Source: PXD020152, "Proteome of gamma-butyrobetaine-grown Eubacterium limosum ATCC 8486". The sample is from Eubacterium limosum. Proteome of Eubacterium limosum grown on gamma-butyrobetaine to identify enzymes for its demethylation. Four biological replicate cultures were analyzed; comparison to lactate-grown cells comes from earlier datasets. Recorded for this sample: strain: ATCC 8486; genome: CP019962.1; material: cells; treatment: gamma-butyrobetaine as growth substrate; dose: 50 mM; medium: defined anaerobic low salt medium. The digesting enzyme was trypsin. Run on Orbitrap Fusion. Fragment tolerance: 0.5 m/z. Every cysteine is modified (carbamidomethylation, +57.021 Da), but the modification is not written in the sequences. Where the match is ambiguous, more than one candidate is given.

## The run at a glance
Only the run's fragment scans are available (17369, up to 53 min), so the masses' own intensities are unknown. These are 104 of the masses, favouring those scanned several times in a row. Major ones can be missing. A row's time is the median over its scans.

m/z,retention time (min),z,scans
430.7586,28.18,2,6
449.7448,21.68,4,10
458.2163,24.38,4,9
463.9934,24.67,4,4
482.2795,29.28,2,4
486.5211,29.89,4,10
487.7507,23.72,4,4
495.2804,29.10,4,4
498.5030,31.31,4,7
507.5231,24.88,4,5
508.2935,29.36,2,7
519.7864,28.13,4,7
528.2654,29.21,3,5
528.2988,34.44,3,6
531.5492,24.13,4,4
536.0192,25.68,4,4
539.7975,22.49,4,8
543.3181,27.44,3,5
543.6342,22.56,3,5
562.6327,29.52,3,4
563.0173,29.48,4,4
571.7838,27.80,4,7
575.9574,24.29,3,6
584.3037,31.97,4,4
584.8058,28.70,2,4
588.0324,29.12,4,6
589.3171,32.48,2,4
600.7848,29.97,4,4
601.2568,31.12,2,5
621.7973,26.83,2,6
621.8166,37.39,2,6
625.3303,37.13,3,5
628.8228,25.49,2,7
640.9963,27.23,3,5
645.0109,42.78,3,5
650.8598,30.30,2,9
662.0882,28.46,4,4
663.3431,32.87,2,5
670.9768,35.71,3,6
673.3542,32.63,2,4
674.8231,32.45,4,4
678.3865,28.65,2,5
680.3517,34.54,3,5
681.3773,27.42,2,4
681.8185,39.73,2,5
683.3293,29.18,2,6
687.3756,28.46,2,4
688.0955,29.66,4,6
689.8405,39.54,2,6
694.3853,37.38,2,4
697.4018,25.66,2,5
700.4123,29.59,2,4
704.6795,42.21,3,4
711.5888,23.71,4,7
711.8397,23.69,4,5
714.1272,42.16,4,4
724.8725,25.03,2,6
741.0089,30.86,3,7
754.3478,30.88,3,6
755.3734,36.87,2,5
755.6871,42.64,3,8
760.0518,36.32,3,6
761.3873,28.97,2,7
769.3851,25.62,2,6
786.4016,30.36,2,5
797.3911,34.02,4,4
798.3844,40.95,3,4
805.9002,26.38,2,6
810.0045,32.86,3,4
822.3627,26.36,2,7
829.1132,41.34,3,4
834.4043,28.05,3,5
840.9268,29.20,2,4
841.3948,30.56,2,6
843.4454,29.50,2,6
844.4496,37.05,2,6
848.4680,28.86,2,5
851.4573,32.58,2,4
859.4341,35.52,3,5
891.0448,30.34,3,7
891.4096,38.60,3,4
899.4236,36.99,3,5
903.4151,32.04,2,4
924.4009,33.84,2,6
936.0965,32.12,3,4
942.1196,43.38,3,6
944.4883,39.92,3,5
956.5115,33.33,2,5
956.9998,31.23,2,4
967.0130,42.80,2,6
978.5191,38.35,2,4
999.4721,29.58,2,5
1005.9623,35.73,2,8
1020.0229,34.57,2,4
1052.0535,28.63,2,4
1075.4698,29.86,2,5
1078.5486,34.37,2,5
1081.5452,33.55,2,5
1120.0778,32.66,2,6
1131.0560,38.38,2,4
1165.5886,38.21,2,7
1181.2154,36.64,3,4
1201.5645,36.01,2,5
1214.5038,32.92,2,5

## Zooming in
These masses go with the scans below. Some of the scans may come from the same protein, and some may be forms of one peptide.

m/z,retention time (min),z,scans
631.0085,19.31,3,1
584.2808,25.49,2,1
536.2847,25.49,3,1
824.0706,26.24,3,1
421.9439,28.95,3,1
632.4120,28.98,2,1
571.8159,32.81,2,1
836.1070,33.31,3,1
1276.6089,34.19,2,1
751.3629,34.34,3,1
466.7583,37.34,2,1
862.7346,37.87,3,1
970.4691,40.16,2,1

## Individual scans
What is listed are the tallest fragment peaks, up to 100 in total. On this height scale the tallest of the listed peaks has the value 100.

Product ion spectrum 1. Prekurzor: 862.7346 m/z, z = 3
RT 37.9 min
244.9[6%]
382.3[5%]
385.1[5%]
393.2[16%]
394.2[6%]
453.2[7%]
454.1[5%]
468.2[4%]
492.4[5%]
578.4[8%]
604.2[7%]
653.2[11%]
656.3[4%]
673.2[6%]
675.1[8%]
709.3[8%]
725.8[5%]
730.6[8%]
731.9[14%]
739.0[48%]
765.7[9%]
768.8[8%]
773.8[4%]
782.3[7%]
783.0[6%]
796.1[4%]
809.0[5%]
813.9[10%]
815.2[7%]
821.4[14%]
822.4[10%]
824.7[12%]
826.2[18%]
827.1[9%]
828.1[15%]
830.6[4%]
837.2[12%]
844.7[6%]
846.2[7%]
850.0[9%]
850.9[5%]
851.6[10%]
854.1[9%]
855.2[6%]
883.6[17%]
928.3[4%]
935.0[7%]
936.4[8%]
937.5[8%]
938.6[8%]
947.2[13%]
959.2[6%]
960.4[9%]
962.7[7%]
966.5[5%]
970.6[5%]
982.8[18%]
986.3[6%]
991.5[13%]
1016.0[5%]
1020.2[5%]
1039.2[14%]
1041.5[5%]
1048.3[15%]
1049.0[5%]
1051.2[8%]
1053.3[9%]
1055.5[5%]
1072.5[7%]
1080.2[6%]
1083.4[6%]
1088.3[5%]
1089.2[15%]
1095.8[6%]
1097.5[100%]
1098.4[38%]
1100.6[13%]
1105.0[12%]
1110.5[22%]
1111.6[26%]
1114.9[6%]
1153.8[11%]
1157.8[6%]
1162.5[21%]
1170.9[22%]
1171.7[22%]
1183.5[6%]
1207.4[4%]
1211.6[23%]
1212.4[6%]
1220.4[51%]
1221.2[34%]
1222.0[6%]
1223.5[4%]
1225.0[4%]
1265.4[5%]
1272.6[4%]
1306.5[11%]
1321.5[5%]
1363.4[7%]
Peptide candidates: {"DFDGDGYHLDEVLSSDSELVFVK": "very high"}
Protein: UPF0246 protein PTZ04_15575 (yaaA, A0ABT5URV1)
Peaks accounted for: y3 (393.2), y4 (492.4), y7 (821.4), y8 (936.4), y10 (1110.5), y11 (1223.5), y20²⁺ (1105.0), y21²⁺ (1162.5), y22³⁺ (824.7), b9 (1020.2), b12 (1363.4), b13²⁺ (739.0), b14²⁺ (782.3), b15²⁺ (826.2), b16²⁺ (883.6), b18²⁺ (991.5), b19²⁺ (1048.3), b20²⁺ (1097.5), b21²⁺ (1170.9), b22²⁺ (1220.4), b22-H2O²⁺ (1211.6), y3 M+1 (394.2)

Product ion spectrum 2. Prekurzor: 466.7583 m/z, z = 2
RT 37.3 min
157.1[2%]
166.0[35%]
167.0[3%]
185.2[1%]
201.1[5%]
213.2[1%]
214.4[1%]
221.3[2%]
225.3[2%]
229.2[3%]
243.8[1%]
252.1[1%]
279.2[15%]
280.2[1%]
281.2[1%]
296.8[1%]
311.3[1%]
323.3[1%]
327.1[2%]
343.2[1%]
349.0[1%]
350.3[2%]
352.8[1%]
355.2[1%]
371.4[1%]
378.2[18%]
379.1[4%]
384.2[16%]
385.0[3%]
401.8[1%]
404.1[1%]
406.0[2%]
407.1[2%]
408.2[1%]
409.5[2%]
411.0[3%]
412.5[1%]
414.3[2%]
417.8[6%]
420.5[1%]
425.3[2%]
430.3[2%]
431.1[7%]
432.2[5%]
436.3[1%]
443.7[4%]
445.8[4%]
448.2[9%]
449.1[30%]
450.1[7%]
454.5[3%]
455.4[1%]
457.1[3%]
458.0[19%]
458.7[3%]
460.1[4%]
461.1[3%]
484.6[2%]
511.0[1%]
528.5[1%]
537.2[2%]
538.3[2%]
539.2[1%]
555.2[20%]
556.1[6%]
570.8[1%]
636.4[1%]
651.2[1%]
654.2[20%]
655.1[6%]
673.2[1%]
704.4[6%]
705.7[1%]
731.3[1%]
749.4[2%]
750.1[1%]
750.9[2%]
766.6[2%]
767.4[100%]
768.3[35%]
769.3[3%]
Peptide candidates: {"DLPTQVIF": "very high"}
Protein: UPF0246 protein PTZ04_15575 (yaaA, A0ABT5URV1)
Peaks accounted for: y1 (166.0), y2 (279.2), y3 (378.2), y6 (704.4), b2 (229.2), b5 (555.2), b6 (654.2), b7 (767.4), b5-H2O (537.2), b7-H2O (749.4), a2 (201.1), precursor-H2O²⁺ (458.0), y3 M+1 (379.1), b5 M+1 (556.1), b6 M+1 (655.1), b7 M+1 (768.3)

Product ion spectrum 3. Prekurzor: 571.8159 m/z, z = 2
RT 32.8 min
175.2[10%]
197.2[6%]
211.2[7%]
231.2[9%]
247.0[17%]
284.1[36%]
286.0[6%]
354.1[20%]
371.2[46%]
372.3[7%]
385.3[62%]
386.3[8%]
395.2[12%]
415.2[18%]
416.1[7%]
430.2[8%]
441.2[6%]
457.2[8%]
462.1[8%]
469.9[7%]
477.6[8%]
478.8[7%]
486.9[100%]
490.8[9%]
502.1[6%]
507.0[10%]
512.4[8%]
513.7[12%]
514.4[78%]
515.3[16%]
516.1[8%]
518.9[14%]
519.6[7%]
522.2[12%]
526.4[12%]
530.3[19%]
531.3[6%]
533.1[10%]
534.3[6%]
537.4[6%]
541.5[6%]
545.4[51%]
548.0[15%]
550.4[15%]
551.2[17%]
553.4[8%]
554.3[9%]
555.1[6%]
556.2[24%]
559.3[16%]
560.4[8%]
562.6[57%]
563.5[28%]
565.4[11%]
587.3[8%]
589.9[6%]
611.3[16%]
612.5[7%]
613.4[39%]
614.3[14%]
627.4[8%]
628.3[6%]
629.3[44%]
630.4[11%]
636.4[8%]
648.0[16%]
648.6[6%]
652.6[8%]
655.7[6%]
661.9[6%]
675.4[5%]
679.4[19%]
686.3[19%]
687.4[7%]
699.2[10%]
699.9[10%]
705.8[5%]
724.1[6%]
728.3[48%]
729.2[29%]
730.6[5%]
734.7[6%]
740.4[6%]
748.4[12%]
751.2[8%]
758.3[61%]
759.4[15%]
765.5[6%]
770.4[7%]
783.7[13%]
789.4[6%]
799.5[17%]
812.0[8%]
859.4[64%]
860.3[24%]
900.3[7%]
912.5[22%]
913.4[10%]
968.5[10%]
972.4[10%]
Peptide candidates: {"GLLMDVEPLR": "very high"}
Protein: Patatin-like phospholipase family protein (PTZ04_04760, A0ABT5UKW8)
Peaks accounted for: y1 (175.2), y3 (385.3), y4 (514.4), y5 (613.4), y6 (728.3), y7 (859.4), y7²⁺ (430.2), y8 (972.4), y8²⁺ (486.9), b3 (284.1), b4 (415.2), b5 (530.3), b6 (629.3), b7 (758.3), b9 (968.5), b6-H2O (611.3), b7-H2O (740.4), precursor-H2O²⁺ (562.6), y3 M+1 (386.3), y4 M+1 (515.3), b5 M+1 (531.3), y5 M+1 (614.3), b6 M+1 (630.4), y6 M+1 (729.2), b7 M+1 (759.4), y7 M+1 (860.3)

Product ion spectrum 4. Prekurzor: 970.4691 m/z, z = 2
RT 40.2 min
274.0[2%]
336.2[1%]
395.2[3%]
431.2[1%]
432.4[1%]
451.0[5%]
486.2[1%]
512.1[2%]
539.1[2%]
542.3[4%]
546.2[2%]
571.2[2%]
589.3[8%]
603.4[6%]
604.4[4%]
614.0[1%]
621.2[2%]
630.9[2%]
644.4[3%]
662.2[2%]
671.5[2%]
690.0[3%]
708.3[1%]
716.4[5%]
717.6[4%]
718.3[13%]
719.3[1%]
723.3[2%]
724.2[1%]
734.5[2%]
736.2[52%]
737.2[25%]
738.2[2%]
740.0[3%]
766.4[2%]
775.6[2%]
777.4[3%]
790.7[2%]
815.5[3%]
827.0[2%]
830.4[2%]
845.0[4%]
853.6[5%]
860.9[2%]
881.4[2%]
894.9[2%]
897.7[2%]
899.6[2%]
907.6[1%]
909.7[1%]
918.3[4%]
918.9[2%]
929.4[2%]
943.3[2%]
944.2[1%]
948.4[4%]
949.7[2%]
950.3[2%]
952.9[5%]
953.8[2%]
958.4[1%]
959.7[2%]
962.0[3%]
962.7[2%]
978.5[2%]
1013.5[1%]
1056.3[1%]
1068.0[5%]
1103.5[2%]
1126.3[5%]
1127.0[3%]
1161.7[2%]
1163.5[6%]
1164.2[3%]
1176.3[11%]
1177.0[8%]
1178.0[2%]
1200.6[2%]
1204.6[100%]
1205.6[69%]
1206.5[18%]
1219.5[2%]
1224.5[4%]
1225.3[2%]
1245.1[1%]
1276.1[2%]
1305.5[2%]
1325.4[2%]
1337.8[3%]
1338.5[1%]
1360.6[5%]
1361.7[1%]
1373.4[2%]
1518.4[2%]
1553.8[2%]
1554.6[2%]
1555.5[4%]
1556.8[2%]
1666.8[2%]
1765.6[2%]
Peptide candidates: {"DYGDEGVPEYVISELVR": "very high"}
Protein: Dihydrofolate reductase (B2M23_04495, A0AAC9W2E8)
Peaks accounted for: y5 (603.4), y6 (716.4), y7 (815.5), y8 (978.5), y10 (1204.6), y12 (1360.6), b4 (451.0), b7 (736.2), b11 (1224.5), b14 (1553.8), b15 (1666.8), b7-H2O (718.3), b7-H2O M+1 (719.3), b7 M+1 (737.2), y10 M+1 (1205.6), y12 M+1 (1361.7), b14 M+1 (1554.6)

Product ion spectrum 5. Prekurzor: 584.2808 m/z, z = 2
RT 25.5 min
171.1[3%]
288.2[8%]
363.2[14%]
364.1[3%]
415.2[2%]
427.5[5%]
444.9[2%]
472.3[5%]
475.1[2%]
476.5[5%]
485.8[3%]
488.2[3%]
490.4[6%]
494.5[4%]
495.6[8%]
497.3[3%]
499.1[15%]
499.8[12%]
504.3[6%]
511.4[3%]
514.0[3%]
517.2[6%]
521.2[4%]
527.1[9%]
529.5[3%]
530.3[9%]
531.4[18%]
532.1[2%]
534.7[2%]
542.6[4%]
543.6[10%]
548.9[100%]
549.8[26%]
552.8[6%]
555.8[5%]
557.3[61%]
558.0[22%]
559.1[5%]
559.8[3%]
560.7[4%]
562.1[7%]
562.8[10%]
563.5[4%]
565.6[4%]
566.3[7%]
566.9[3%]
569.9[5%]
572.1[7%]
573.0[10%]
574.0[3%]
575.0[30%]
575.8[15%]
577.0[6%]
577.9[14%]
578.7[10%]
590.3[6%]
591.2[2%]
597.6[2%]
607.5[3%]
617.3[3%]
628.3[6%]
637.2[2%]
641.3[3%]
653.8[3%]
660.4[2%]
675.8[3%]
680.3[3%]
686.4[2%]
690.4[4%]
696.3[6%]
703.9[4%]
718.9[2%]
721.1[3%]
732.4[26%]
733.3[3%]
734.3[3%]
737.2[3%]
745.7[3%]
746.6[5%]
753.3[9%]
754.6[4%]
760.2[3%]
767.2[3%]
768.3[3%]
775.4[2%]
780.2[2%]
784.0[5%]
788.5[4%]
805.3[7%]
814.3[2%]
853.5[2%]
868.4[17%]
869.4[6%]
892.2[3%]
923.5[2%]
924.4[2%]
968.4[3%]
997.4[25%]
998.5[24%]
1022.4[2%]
Peptide candidates: {"GIEDYNISEK": "very high"}
Protein: Isoprenyl transferase (B2M23_15015, A0AAC9QW86)
Peaks accounted for: y3 (363.2), y5 (590.3), y6 (753.3), y7 (868.4), y8 (997.4), y8²⁺ (499.1), b2 (171.1), b4 (415.2), b7 (805.3), y3 M+1 (364.1), y5 M+1 (591.2), y7 M+1 (869.4)

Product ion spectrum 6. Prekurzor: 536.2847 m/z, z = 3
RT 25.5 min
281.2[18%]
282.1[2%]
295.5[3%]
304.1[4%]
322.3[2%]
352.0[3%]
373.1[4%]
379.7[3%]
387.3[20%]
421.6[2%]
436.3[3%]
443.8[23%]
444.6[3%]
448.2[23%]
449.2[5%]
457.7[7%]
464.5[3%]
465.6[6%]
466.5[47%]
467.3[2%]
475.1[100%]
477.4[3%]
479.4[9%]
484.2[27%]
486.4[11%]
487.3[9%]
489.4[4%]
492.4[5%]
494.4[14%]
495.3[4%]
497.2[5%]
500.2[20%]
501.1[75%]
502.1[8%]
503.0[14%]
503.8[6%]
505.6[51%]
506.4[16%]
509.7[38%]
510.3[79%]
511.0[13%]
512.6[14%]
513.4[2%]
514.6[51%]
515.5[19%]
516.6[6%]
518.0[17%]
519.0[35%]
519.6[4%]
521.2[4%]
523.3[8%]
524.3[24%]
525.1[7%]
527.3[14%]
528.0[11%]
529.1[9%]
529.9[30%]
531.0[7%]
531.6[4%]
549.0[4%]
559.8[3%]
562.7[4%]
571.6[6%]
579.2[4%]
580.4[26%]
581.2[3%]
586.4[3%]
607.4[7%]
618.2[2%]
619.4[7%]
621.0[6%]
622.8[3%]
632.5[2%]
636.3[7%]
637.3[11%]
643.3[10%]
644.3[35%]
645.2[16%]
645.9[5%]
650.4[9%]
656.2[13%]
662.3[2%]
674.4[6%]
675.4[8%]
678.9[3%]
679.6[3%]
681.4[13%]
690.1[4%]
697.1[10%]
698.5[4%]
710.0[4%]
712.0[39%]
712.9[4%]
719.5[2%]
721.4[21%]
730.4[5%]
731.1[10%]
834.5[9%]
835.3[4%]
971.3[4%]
Peptide candidates: {"ALHNTVHLASDMGIK": "very high"}
Protein: Isoprenyl transferase (B2M23_15015, A0AAC9QW86)
Peaks accounted for: y4 (448.2), y6 (650.4), y7 (721.4), y8 (834.5), y9²⁺ (486.4), y12²⁺ (643.3), y13²⁺ (712.0), y13³⁺ (475.1), b3 (322.3), b4 (436.3), b6 (636.3), b8²⁺ (443.8), b9²⁺ (479.4), b10²⁺ (523.3), b11²⁺ (580.4), b14²⁺ (731.1), b7²⁺ or b11³⁺ (387.3), y4 M+1 (449.2), y8 M+1 (835.3)

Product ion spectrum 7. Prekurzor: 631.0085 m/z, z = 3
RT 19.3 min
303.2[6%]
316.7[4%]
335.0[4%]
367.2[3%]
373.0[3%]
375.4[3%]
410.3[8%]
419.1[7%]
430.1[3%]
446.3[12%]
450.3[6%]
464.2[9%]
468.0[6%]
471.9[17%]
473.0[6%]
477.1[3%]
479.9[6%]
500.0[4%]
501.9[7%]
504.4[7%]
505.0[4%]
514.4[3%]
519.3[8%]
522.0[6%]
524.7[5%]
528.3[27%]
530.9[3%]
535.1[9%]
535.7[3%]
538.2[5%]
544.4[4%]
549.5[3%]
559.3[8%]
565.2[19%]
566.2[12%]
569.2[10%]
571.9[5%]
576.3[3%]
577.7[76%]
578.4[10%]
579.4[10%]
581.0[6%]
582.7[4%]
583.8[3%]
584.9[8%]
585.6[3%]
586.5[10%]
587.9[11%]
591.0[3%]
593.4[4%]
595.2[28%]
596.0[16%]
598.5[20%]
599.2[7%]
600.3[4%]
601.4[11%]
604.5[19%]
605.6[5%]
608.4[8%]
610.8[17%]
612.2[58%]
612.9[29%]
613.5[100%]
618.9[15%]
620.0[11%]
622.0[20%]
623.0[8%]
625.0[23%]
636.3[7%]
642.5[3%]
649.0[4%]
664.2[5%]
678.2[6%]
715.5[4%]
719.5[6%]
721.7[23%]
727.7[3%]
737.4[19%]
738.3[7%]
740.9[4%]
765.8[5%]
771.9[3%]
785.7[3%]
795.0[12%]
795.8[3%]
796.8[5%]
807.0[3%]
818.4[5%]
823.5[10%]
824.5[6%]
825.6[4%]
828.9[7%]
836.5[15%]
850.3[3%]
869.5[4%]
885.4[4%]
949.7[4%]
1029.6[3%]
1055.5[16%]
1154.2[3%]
Peptide candidates: {"IRPIEFDAIVTADFGAR": "very high"}
Protein: TetR/AcrR family transcriptional regulator (PTZ04_09905, A0ABT5URH2)
Peaks accounted for: y3 (303.2), y4 (450.3), y5 (565.2), y6 (636.3), y7 (737.4), y8 (836.5), b3 (367.2), b8²⁺ (471.9), b9 (1055.5), b9²⁺ (528.3), b10²⁺ (577.7), b13²⁺ (721.7), b14²⁺ (795.0), b15²⁺ (823.5), y11-H2O²⁺ (559.3), precursor-H2O³⁺ (625.0)

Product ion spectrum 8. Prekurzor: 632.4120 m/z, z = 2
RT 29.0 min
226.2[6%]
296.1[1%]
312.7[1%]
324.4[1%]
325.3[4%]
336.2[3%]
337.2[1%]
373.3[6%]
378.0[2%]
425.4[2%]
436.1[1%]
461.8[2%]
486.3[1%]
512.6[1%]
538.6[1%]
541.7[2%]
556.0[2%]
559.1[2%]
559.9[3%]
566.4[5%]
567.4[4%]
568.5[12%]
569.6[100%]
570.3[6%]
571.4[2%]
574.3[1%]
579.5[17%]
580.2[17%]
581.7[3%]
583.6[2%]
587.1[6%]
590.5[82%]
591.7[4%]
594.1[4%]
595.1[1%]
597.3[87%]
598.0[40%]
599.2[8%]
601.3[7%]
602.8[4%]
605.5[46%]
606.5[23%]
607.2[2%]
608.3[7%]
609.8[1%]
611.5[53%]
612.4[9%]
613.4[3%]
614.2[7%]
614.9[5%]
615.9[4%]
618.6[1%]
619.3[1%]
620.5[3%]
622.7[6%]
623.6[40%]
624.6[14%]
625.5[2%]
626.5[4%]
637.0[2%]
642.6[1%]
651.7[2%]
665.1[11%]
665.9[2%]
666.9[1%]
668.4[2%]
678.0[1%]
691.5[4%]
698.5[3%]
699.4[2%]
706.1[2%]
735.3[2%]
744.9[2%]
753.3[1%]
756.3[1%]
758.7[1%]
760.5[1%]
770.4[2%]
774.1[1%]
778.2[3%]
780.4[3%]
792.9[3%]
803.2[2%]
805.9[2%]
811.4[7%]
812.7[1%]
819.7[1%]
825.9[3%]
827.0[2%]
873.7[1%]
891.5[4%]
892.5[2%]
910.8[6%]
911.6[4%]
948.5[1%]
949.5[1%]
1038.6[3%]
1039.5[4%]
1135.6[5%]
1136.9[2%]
Peptide candidates: {"KPQVLVLLPTR": "high"}
Protein: RNA helicase (B2M23_07370, A0AAC9QTJ7)
Peaks accounted for: y3 (373.3), y6 (698.5), y7 (811.4), y9 (1038.6), y10 (1135.6), y10²⁺ (568.5), b2 (226.2), b5 (566.4), b6 (665.1), b8 (891.5), b3-H2O (336.2), precursor-H2O²⁺ (623.6)

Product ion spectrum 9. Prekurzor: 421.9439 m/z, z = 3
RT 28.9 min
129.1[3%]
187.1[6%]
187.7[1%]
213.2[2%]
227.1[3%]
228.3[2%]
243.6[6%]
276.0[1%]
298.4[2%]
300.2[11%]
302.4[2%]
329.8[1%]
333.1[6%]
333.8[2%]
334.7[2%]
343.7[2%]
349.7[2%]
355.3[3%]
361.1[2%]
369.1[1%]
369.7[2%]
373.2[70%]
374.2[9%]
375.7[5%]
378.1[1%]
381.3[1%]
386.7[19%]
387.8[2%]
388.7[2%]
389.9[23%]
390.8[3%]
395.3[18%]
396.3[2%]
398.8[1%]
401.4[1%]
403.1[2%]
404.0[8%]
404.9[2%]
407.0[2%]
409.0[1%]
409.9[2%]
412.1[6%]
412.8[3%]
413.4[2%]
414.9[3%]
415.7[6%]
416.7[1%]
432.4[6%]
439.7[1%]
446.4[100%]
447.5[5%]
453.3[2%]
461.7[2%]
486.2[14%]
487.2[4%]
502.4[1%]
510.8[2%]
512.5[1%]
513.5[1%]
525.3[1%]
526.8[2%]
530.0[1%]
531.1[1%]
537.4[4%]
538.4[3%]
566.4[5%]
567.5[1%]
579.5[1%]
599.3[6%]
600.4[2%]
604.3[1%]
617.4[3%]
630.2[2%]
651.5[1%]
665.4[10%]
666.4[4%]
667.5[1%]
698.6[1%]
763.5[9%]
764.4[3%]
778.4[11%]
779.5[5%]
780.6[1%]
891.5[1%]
Same neutral mass as scan 8, at another charge and at about the same time. Recurring here: that scan's b5, b6 and y3.
Peptide candidates: {"KPQVLVLLPTR": "very high"}
Protein: RNA helicase (B2M23_07370, A0AAC9QTJ7)
Peaks accounted for: y3 (373.2), y3²⁺ (187.1), y4 (486.2), y5 (599.3), y5²⁺ (300.2), b4²⁺ (227.1), b5 (566.4), b6 (665.4), b6²⁺ (333.1), b7 (778.4), b7²⁺ (389.9), b8²⁺ (446.4), y3 M+1 (374.2), y4 M+1 (487.2), b5 M+1 (567.5), y5 M+1 (600.4), b6 M+1 (666.4), b7 M+1 (779.5)

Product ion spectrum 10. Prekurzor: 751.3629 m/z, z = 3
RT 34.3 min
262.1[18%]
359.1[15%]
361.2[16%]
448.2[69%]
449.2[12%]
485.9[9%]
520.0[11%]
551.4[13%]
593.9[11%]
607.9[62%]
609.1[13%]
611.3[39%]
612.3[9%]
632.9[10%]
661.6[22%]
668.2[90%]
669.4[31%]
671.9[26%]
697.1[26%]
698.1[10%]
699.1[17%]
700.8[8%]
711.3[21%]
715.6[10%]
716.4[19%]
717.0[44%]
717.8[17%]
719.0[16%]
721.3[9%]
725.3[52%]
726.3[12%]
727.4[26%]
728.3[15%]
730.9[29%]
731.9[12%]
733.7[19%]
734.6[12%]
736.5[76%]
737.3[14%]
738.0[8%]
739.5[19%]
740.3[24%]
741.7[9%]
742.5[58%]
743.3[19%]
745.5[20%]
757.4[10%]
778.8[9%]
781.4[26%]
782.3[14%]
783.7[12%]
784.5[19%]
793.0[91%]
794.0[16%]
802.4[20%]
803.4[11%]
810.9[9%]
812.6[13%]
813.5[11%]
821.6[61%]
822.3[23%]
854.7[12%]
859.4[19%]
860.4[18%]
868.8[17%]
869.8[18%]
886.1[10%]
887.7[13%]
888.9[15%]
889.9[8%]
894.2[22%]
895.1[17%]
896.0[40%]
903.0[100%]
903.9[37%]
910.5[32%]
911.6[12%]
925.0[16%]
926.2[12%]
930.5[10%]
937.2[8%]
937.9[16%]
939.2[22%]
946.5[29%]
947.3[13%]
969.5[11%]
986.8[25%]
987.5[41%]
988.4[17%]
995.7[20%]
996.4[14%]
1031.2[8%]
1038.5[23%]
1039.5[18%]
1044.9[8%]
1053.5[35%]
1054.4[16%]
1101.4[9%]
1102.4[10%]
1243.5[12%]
Peptide candidates: {"HYVDEITENLQELGYSVDK": "very high"}
Protein: RNA helicase (B2M23_07370, A0AAC9QTJ7)
Peaks accounted for: y2 (262.1), y3 (361.2), y4 (448.2), y5 (611.3), y6 (668.2), y7 (781.4), y8 (910.5), y9 (1038.5), y9²⁺ (520.0), b6 (757.4), b8 (987.5), b9 (1101.4), b9²⁺ (551.4), b10²⁺ (607.9), b11²⁺ (671.9), b12²⁺ (736.5), b13²⁺ (793.0), b14²⁺ (821.6), b15²⁺ (903.0), b16²⁺ (946.5), b18²⁺ (1053.5), y4 M+1 (449.2), y5 M+1 (612.3), y6 M+1 (669.4), y7 M+1 (782.3), y8 M+1 (911.6), b8 M+1 (988.4), y9 M+1 (1039.5)

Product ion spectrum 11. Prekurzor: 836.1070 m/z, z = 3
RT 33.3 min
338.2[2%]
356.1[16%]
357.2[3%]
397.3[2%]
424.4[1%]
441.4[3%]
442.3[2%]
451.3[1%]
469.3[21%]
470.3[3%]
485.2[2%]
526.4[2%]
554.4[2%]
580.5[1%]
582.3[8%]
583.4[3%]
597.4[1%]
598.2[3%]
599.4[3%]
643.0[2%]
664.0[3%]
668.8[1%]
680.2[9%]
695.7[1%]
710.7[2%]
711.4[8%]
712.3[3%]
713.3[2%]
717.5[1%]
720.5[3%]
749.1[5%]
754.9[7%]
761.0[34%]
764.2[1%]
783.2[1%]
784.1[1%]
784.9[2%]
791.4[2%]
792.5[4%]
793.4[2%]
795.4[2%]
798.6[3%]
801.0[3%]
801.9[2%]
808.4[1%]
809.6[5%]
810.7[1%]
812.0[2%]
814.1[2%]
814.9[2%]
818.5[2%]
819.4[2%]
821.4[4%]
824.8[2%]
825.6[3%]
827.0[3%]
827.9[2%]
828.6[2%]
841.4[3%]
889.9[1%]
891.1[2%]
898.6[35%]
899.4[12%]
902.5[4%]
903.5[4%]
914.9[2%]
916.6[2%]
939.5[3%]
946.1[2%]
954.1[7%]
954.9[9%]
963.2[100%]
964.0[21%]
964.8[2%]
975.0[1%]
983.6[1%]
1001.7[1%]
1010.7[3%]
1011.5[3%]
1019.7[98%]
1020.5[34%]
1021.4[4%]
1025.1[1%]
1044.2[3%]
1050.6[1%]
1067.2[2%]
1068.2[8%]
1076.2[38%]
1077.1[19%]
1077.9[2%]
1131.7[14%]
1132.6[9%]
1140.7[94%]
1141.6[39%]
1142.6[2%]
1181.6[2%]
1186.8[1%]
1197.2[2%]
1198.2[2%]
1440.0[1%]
Peptide candidates: {"IIEIIENNQIETQEELAEHLK": "very high"}
Protein: Arginine repressor (argR, A0AAC9W373)
Peaks accounted for: y4 (526.4), y11²⁺ (664.0), y12²⁺ (720.5), y14²⁺ (841.4), y15²⁺ (898.6), y16²⁺ (963.2), y17²⁺ (1019.7), y17³⁺ (680.2), y18²⁺ (1076.2), y19²⁺ (1140.7), b3 (356.1), b4 (469.3), b5 (582.3), b6 (711.4), b8 (939.5), y7-H2O (821.4), y19-H2O²⁺ (1131.7), b3-H2O (338.2), y19³⁺ or b13-H2O²⁺ (761.0), b3 M+1 (357.2), b4 M+1 (470.3), b5 M+1 (583.4), b6 M+1 (712.3)

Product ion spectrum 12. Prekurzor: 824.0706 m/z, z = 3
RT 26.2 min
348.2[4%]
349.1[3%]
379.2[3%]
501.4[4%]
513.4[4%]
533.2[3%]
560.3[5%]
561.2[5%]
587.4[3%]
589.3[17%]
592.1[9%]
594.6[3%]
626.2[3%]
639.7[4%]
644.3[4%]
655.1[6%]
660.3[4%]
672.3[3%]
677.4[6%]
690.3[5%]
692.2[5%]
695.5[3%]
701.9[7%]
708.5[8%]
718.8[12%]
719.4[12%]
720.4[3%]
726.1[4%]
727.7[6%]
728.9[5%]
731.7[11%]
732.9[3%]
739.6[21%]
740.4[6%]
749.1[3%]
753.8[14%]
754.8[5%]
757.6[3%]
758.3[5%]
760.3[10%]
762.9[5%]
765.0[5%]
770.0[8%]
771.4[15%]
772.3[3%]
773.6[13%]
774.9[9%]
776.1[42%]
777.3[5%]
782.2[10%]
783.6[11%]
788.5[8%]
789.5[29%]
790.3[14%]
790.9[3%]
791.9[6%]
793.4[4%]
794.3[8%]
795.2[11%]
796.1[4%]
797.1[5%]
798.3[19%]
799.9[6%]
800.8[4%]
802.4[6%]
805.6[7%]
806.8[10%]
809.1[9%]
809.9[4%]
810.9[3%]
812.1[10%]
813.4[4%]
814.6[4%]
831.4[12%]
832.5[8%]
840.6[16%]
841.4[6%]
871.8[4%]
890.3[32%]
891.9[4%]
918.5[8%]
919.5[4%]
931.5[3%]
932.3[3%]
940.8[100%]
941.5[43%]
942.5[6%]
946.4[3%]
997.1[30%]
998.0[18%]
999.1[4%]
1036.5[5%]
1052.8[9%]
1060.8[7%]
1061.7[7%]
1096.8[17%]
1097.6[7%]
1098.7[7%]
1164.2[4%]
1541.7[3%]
Peptide candidates: no confident match

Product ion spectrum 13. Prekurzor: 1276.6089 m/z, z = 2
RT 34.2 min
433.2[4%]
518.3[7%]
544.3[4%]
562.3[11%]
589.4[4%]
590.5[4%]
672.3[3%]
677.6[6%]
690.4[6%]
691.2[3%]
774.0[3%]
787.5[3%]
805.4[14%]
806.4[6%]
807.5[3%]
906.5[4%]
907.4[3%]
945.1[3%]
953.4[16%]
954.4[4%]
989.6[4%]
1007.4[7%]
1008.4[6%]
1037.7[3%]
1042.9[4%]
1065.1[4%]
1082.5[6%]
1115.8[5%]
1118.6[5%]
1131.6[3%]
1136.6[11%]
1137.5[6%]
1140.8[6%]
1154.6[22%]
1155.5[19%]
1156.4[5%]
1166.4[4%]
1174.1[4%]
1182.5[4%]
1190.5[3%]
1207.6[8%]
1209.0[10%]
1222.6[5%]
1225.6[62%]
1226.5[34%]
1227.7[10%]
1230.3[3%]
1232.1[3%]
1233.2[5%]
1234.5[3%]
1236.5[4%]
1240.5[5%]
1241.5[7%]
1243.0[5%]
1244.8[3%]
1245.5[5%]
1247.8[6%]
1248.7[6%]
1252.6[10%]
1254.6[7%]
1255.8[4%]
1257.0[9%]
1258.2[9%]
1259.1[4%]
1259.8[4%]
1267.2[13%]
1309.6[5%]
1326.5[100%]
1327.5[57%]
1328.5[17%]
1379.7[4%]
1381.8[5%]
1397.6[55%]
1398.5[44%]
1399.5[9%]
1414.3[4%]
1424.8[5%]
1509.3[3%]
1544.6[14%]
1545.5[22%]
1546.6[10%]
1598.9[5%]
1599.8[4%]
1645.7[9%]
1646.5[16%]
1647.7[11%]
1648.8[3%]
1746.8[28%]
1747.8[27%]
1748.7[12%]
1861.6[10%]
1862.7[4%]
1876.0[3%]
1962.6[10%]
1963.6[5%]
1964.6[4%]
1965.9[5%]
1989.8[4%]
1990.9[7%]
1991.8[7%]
Peptide candidates: no peptide assigned

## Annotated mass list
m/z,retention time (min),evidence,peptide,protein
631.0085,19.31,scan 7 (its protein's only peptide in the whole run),IRPIEFDAIVTADFGAR,TetR/AcrR family transcriptional regulator (A0ABT5URH2) (rests on one peptide)
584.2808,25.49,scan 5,GIEDYNISEK,Isoprenyl transferase (A0AAC9QW86)
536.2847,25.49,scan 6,ALHNTVHLASDMGIK,Isoprenyl transferase (A0AAC9QW86)
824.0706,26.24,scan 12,unassigned,-
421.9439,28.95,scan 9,KPQVLVLLPTR,RNA helicase (A0AAC9QTJ7)
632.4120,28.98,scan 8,KPQVLVLLPTR,RNA helicase (A0AAC9QTJ7)
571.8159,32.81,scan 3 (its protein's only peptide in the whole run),GLLMDVEPLR,Patatin-like phospholipase family protein (A0ABT5UKW8) (rests on one peptide)
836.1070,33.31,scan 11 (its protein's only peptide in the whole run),IIEIIENNQIETQEELAEHLK,argR (rests on one peptide)
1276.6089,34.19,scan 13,unassigned,-
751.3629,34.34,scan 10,HYVDEITENLQELGYSVDK,RNA helicase (A0AAC9QTJ7)
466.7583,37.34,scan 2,DLPTQVIF,yaaA
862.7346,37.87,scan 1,DFDGDGYHLDEVLSSDSELVFVK,yaaA
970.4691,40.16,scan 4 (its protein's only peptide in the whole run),DYGDEGVPEYVISELVR,Dihydrofolate reductase (A0AAC9W2E8) (rests on one peptide)

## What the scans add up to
- Scans 1 and 2: 2 peptides of UPF0246 protein PTZ04_15575 (yaaA, A0ABT5URV1). These scans cover residues 223-253 of its 253 residues.
- Scans 5 and 6: 2 peptides of Isoprenyl transferase (B2M23_15015, A0AAC9QW86). These scans cover residues 2-11 and 45-59 of its 238 residues.
- Scans 8, 9 and 10: 2 peptides of RNA helicase (B2M23_07370, A0AAC9QTJ7). These scans cover residues 69-79 and 251-269 of its 547 residues.